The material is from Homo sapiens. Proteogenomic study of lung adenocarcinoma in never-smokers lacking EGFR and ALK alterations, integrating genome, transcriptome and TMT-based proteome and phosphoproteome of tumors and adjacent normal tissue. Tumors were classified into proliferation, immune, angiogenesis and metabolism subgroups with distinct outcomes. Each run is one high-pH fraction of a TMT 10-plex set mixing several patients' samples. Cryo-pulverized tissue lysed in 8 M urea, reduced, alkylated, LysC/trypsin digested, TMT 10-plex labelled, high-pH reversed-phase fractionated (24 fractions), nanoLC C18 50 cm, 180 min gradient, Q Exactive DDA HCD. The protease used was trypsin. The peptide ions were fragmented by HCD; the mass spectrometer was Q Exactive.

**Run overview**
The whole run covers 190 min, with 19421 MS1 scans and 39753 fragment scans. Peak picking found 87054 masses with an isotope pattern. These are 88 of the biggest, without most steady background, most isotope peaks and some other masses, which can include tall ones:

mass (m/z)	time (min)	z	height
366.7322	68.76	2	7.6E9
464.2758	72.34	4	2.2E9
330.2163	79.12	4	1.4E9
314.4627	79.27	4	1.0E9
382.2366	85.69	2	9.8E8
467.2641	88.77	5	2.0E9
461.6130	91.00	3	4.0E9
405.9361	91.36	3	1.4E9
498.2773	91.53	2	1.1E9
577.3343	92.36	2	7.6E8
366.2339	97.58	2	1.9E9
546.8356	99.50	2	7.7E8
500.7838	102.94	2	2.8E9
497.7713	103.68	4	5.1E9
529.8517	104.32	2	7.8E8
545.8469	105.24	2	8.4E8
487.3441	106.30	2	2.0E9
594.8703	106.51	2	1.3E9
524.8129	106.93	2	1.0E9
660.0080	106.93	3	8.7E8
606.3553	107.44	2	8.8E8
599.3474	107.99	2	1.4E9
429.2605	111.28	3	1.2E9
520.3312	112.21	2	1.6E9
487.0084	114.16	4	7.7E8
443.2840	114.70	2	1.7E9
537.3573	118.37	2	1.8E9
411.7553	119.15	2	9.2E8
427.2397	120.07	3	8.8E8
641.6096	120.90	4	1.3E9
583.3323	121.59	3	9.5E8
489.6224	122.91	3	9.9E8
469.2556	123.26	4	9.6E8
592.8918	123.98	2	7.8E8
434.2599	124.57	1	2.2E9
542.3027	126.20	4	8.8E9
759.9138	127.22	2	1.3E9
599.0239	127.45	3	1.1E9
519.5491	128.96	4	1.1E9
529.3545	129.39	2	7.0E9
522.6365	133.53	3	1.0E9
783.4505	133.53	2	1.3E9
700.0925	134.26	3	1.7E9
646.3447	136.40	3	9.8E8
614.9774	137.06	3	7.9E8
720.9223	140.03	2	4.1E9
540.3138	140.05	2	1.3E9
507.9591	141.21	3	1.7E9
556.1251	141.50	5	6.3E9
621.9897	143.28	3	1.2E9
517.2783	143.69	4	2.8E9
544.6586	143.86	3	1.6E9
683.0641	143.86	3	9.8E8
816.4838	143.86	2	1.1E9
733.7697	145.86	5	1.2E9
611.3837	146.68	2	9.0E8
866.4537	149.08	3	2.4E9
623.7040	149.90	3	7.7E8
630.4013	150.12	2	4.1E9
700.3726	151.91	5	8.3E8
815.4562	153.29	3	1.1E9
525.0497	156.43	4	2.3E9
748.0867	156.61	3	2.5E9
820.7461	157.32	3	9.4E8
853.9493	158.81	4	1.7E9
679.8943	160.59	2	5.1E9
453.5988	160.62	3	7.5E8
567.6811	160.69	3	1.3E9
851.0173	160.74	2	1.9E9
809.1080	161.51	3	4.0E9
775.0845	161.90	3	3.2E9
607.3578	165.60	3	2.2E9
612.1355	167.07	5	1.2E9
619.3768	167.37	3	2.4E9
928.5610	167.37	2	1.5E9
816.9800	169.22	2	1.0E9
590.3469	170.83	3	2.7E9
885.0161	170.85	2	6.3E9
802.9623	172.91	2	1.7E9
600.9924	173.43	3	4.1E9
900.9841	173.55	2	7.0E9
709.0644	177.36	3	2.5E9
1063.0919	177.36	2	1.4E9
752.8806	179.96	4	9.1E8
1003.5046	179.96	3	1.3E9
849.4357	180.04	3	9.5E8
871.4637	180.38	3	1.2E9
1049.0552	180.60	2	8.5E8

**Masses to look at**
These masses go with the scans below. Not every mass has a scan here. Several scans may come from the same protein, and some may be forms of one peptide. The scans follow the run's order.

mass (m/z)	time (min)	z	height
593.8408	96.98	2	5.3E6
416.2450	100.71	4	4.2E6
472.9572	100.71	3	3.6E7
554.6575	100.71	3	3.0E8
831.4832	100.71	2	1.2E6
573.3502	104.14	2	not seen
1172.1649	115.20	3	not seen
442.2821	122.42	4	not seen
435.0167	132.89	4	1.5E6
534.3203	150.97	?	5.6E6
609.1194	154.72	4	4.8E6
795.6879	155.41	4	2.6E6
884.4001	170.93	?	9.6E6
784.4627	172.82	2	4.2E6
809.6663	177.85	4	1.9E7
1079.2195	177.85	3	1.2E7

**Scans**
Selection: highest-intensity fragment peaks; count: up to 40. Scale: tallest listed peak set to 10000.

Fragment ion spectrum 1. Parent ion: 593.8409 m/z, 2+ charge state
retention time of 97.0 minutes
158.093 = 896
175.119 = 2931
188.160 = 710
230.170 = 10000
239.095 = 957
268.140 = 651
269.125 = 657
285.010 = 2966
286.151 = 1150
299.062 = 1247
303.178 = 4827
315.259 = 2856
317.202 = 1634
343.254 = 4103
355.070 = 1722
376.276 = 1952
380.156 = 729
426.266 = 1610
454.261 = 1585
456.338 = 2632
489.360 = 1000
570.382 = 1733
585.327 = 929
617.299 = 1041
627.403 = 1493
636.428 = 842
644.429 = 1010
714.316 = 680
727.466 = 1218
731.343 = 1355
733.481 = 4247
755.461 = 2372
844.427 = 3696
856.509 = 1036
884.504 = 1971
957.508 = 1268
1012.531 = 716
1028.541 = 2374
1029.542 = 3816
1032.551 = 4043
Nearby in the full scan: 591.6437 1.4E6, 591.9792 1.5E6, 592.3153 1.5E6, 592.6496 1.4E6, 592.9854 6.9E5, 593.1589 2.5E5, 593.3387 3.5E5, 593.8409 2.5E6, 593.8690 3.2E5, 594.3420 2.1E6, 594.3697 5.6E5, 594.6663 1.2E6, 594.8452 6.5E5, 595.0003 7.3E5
Peak assignments: [(175.119, "y1"), (303.178, "y2"), (617.299, "y5"), (731.343, "y6"), (844.427, "y7"), (343.254, "b1"), (456.338, "b2"), (570.382, "b3"), (627.403, "b4"), (755.461, "b5"), (884.504, "b6"), (158.093, "y1-NH3"), (286.151, "y2-NH3"), (714.316, "y6-NH3"), (315.259, "a1"), (727.466, "a5"), (856.509, "a6"), (585.327, "precursor-NH3++"), (230.170, "whole tag")]
Peptide: [+229.1629]-ILNGQEQR
Assignment confidence: secure, 99%
From: Structural maintenance of chromosomes flexible hinge domain-containing protein 1 (SMCHD1, A6NHR9)

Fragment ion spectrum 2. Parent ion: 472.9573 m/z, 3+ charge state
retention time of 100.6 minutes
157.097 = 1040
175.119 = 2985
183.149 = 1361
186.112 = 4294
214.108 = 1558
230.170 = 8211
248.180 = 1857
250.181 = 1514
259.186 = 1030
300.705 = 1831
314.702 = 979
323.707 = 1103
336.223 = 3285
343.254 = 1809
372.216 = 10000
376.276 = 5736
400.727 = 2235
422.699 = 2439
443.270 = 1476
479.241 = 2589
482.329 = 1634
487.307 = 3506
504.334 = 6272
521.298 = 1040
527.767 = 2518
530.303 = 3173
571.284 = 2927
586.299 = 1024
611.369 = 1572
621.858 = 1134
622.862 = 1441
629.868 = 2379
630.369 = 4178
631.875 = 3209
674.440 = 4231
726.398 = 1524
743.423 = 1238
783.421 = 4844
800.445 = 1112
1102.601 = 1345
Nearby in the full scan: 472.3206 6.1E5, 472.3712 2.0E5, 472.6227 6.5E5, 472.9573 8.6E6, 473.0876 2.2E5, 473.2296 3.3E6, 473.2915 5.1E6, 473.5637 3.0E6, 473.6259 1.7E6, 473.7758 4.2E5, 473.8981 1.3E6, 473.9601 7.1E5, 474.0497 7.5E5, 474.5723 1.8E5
Peak assignments: [(376.276, "y1"), (504.334, "y2"), (674.440, "y4"), (343.254, "b1"), (250.181, "b2++"), (314.702, "b3++"), (743.423, "b4"), (372.216, "b4++"), (800.445, "b5"), (400.727, "b5++"), (521.298, "b7++"), (487.307, "y2-NH3"), (482.329, "b2-NH3"), (611.369, "b3-NH3"), (726.398, "b4-NH3"), (783.421, "b5-NH3"), (230.170, "whole tag")]
Peptide: [+229.1629]-LREDGIQK[+229.1629]
Assignment confidence: secure, 99%
From: AH receptor-interacting protein (AIP, O00170)

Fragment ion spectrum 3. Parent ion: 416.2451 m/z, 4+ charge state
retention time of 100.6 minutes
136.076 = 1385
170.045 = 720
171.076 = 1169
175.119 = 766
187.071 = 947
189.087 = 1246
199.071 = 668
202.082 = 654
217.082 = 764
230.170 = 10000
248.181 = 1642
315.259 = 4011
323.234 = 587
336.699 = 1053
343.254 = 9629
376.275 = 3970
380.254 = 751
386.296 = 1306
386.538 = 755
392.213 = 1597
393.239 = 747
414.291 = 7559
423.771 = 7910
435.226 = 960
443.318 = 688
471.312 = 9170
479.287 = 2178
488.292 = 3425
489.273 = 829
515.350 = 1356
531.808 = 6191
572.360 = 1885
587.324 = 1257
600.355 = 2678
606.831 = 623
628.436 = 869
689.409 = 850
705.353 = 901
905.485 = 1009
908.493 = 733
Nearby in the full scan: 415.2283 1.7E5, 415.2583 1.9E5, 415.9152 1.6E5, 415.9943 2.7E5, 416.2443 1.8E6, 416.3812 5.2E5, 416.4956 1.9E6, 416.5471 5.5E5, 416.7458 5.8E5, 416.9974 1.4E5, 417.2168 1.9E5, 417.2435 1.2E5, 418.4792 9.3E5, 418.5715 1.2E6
Peak assignments: [(376.275, "y1"), (323.234, "y3++"), (380.254, "y4++"), (423.771, "y5++"), (488.292, "y6++"), (531.808, "y7++"), (343.254, "b1"), (414.291, "b2"), (471.312, "b3"), (600.355, "b4"), (515.350, "y2-NH3"), (628.436, "y3-NH3"), (479.287, "y6-H2O++"), (587.324, "y8-H2O++"), (315.259, "a1"), (386.296, "a2"), (443.318, "a3"), (572.360, "a4"), (187.071, "internal-GE"), (189.087, "internal-ES-CO"), (199.071, "internal-ES-H2O"), (202.082, "internal-SN"), (217.082, "internal-ES"), (230.170, "whole tag")]
Peptide: [+229.1629]-LAGESESNLRK[+229.1629]
Assignment confidence: secure, 99%
From: Transitional endoplasmic reticulum ATPase (VCP, P55072)

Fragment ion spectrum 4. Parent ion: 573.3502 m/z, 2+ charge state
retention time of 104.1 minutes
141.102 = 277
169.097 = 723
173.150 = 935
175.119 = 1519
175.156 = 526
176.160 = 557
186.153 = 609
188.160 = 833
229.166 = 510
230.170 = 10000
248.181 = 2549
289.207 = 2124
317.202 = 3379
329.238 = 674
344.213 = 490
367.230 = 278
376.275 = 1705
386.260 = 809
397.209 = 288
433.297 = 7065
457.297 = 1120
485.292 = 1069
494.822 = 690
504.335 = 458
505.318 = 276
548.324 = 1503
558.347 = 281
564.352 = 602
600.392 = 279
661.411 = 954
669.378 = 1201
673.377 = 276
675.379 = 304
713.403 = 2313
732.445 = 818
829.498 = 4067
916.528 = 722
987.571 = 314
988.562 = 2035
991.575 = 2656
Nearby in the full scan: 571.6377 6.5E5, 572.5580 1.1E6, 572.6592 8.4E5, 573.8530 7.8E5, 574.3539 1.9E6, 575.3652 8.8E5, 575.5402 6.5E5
Peak assignments: [(376.275, "y1"), (433.297, "y2"), (548.324, "y3"), (661.411, "y4"), (732.445, "y5"), (829.498, "y6"), (317.202, "b1"), (485.292, "b3"), (713.403, "b5"), (289.207, "a1"), (386.260, "a2"), (457.297, "a3"), (141.102, "internal-PA-CO"), (169.097, "internal-PA"), (397.209, "internal-PALD"), (230.170, "whole tag")]
Peptide: [+229.1629]-SPALDGK[+229.1629]
Assignment confidence: secure, 99%
From: Inositol hexakisphosphate and diphosphoinositol-pentakisphosphate kinase 2 (PPIP5K2, O43314) (or a close relative)

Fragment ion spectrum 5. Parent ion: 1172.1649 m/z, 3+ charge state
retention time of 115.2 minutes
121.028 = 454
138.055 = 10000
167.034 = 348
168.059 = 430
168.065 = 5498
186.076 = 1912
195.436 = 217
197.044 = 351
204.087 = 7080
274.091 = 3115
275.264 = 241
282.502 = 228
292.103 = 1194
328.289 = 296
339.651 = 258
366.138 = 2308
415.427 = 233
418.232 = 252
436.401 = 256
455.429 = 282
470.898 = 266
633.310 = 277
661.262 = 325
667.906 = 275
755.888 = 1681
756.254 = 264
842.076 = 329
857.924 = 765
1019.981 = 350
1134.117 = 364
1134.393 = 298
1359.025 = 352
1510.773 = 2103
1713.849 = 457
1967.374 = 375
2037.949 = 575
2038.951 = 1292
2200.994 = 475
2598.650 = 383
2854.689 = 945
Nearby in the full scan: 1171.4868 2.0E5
Peak assignments: none
Peptide: unknown

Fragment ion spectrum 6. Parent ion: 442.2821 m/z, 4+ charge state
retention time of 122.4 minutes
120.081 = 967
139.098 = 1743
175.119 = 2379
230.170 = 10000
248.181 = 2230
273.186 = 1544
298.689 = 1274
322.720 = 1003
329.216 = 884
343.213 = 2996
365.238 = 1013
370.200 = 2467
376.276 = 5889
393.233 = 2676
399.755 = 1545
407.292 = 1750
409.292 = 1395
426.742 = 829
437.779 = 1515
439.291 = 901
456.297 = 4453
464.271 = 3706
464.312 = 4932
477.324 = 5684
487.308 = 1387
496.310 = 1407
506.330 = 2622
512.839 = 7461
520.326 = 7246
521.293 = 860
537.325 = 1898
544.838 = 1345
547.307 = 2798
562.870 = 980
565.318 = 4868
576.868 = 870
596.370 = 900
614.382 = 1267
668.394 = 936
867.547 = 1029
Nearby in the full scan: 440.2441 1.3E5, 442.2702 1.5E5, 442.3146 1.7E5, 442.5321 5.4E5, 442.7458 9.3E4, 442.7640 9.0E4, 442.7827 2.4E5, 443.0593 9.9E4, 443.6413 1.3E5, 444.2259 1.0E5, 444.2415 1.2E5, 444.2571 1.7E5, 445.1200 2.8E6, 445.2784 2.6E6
Peak assignments: [(376.276, "y1"), (477.324, "y2"), (614.382, "y3"), (343.213, "b4++"), (399.755, "b5++"), (456.297, "b6++"), (520.326, "b7++"), (576.868, "b8++"), (596.370, "y3-H2O"), (298.689, "y3-H2O++"), (668.394, "b4-NH3"), (437.779, "precursor-H2O++++"), (230.170, "whole tag")]
Peptide: [+229.1629]-GRLEILQIHTK[+229.1629]
Assignment confidence: secure, 99%
From: Transitional endoplasmic reticulum ATPase (VCP, P55072)

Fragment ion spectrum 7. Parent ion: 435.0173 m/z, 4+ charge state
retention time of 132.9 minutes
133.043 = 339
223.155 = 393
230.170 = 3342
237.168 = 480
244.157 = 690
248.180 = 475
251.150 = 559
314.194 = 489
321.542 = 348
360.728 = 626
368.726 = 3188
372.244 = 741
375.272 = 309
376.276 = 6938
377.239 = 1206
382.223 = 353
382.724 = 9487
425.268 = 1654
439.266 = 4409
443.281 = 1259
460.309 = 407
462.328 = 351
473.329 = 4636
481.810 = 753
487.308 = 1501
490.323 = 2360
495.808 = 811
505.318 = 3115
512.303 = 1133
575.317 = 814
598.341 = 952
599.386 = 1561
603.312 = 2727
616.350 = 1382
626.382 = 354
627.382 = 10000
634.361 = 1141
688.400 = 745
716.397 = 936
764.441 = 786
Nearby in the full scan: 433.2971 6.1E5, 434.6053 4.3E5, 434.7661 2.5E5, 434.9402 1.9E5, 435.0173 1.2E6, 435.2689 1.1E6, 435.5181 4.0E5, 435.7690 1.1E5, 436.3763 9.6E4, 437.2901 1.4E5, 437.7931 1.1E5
Peak assignments: [(376.276, "y1"), (505.318, "y2"), (634.361, "y3"), (487.308, "y6++"), (377.239, "b1"), (490.323, "b2"), (627.382, "b3"), (314.194, "b3++"), (764.441, "b4"), (382.724, "b4++"), (439.266, "b5++"), (495.808, "b6++"), (244.157, "y2-H2O++"), (616.350, "y3-H2O"), (462.328, "a2"), (599.386, "a3"), (223.155, "internal-LH-CO"), (251.150, "internal-LH"), (230.170, "whole tag")]
Peptide: [+229.1629]-FLHHLIIEEK[+229.1629]
Assignment confidence: secure, 99%
From: Structural maintenance of chromosomes flexible hinge domain-containing protein 1 (SMCHD1, A6NHR9)

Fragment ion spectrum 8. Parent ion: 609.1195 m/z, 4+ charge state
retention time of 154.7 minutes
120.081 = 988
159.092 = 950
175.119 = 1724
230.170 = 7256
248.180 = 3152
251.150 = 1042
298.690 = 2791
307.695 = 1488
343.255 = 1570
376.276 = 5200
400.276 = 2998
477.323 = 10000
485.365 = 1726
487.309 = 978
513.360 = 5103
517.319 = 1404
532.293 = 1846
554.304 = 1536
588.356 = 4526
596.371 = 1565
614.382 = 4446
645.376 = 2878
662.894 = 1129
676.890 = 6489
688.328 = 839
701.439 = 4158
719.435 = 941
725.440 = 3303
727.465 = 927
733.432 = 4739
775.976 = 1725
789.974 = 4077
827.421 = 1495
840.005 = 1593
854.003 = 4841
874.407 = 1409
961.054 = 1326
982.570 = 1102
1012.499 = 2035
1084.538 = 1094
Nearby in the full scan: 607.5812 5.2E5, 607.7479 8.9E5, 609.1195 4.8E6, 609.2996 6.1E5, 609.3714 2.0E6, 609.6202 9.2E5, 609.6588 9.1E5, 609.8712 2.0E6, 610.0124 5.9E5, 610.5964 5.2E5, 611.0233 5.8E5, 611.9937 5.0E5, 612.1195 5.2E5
Against scan 6, this peptide measures about 667.35 Da heavier. The peaks in common include scan 6's y1, y2 and y3. Moved by the same mass, divided by the ion's charge: that scan's b4++ to 676.890 (b11++ here), b5++ to 733.432 (b12++ here), b6++ to 789.974 (b13++ here), b7++ to 854.003 (b14++ here).
Peak assignments: [(376.276, "y1"), (477.323, "y2"), (614.382, "y3"), (307.695, "y3++"), (727.465, "y4"), (961.054, "y15++"), (343.255, "b1"), (400.276, "b2"), (513.360, "b3"), (725.440, "b5"), (676.890, "b11++"), (733.432, "b12++"), (789.974, "b13++"), (854.003, "b14++"), (596.371, "y3-H2O"), (298.690, "y3-H2O++"), (485.365, "a3"), (251.150, "internal-IH"), (230.170, "whole tag")]
Peptide: [+229.1629]-IGIPDATGRLEILQIHTK[+229.1629]
Assignment confidence: secure, 99%
From: Transitional endoplasmic reticulum ATPase (VCP, P55072)

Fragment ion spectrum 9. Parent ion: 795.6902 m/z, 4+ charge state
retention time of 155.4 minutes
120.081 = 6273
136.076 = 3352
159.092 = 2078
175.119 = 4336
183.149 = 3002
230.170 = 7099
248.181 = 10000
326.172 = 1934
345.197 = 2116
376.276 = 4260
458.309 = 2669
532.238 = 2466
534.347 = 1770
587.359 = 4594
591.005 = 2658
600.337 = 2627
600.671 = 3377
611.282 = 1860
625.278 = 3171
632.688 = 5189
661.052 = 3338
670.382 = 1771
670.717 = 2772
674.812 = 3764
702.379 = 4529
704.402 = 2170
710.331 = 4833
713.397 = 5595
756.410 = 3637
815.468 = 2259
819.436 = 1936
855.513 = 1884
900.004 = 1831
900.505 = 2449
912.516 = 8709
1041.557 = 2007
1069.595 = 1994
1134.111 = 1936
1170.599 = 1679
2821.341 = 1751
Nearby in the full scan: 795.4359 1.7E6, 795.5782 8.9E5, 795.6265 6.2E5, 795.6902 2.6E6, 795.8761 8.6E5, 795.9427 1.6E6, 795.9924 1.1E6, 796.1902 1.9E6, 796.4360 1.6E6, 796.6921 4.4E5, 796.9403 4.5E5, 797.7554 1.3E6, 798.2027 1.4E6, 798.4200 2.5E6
Peak assignments: [(175.119, "y1"), (458.309, "y4"), (702.379, "y6"), (815.468, "y7"), (912.516, "y8"), (1041.557, "y9"), (1170.599, "y10"), (345.197, "b1"), (900.004, "b11++"), (600.337, "b11+++"), (632.688, "b12+++"), (670.382, "b13+++"), (1069.595, "b14++"), (713.397, "b14+++"), (1134.111, "b15++"), (756.410, "b15+++"), (326.172, "internal-PLD"), (230.170, "whole tag"), (600.671, "b11+++ isotope"), (670.717, "b13+++ isotope"), (900.505, "b11++ isotope")]
Peptide: [+229.1629]-DLEPLK[+229.1629]RTEEEPLEEPLDEALVR isolated at M+1
Assignment confidence: secure, 99%
From: Ubiquitin-like modifier-activating enzyme 7 (UBA7, P41226)

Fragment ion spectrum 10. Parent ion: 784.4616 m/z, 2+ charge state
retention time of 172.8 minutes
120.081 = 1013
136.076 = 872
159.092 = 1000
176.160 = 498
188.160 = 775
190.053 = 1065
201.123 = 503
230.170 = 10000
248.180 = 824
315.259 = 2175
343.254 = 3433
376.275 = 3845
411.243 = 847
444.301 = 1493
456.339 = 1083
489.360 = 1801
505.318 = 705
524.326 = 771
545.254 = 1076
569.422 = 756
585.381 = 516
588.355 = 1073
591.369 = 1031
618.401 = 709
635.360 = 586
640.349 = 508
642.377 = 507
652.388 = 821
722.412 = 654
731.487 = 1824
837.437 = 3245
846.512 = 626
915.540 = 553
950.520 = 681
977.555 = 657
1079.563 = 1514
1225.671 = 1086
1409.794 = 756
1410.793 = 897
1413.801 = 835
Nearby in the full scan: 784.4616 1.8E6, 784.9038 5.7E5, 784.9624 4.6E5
Peak assignments: [(376.275, "y1"), (489.360, "y2"), (618.401, "y3"), (731.487, "y4"), (846.512, "y5"), (977.555, "y6"), (1225.671, "y8"), (343.254, "b1"), (444.301, "b2"), (591.369, "b3"), (722.412, "b4"), (837.437, "b5"), (950.520, "b6"), (1079.563, "b7"), (315.259, "a1"), (120.081, "Imm-F"), (230.170, "whole tag")]
Peptide: [+229.1629]-LTFMDLELK[+229.1629]
Assignment confidence: secure, 99%
From: Structural maintenance of chromosomes flexible hinge domain-containing protein 1 (SMCHD1, A6NHR9)

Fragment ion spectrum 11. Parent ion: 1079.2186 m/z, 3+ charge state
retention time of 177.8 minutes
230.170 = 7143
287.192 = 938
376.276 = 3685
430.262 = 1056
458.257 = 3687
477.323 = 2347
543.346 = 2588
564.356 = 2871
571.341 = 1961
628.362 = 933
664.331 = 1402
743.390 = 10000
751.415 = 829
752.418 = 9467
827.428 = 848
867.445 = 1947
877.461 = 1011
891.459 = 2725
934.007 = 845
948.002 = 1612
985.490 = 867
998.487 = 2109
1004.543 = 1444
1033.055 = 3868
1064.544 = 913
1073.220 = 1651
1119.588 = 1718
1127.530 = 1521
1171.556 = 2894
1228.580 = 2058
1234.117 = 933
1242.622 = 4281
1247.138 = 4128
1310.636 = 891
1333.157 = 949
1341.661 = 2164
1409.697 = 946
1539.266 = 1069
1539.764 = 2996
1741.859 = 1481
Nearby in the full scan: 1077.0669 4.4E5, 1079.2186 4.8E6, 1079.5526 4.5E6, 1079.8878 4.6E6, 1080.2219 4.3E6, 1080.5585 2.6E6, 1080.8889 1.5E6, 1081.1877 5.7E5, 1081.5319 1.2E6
Peak assignments: [(376.276, "y1"), (477.323, "y2"), (564.356, "y3"), (752.418, "y5"), (867.445, "y6"), (998.487, "y7"), (1127.530, "y8"), (1228.580, "y9"), (1341.661, "y10"), (1033.055, "y16++"), (1247.138, "y22++"), (1333.157, "y24++"), (287.192, "b1"), (458.257, "b3"), (571.341, "b4"), (628.362, "b5"), (743.390, "b6"), (985.490, "b10"), (1171.556, "b12"), (664.331, "b13++"), (827.428, "b16++"), (891.459, "b17++"), (948.002, "b18++"), (1004.543, "b19++"), (1119.588, "b21++"), (1242.622, "b23++"), (1310.636, "b13-NH3"), (1409.697, "b14-NH3"), (1234.117, "b23-NH3++"), (430.262, "a3"), (543.346, "a4"), (1073.220, "precursor-H2O+++"), (230.170, "whole tag")]
Peptide: [+229.1629]-GGNIGDGGGAADRVINQILTEMDGMSTK[+229.1629]
Assignment confidence: secure, 99%
From: Transitional endoplasmic reticulum ATPase (VCP, P55072)

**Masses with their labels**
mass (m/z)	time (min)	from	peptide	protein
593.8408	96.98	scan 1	[+229.1629]-ILNGQEQR	SMCHD1
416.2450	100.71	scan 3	[+229.1629]-LAGESESNLRK[+229.1629]	VCP
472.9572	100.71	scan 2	[+229.1629]-LREDGIQK[+229.1629]	AIP
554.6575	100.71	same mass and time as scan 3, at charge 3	[+229.1629]-LAGESESNLRK[+229.1629]	VCP
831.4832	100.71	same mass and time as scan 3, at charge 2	[+229.1629]-LAGESESNLRK[+229.1629]	VCP
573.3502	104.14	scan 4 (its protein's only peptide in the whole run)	[+229.1629]-SPALDGK[+229.1629]	PPIP5K2 (or a close relative) (rests on one peptide)
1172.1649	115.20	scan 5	not assigned	-
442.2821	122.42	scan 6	[+229.1629]-GRLEILQIHTK[+229.1629]	VCP
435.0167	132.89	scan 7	[+229.1629]-FLHHLIIEEK[+229.1629]	SMCHD1
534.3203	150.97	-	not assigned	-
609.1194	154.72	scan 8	[+229.1629]-IGIPDATGRLEILQIHTK[+229.1629]	VCP
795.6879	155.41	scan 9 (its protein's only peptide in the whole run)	[+229.1629]-DLEPLK[+229.1629]RTEEEPLEEPLDEALVR isolated at M+1	UBA7 (rests on one peptide)
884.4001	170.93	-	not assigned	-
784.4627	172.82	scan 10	[+229.1629]-LTFMDLELK[+229.1629]	SMCHD1
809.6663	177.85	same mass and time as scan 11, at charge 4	[+229.1629]-GGNIGDGGGAADRVINQILTEMDGMSTK[+229.1629]	VCP
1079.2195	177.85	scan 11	[+229.1629]-GGNIGDGGGAADRVINQILTEMDGMSTK[+229.1629]	VCP

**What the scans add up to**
- Scans 1, 7 and 10: 3 peptides of Structural maintenance of chromosomes flexible hinge domain-containing protein 1 (SMCHD1, A6NHR9). These scans cover residues 305-314, 526-534 and 545-552 of its 2005 residues.
- Scans 3, 6, 8 and 11: 4 peptides of Transitional endoplasmic reticulum ATPase (VCP, P55072). These scans cover residues 278-288, 369-386 and 587-614 of its 806 residues.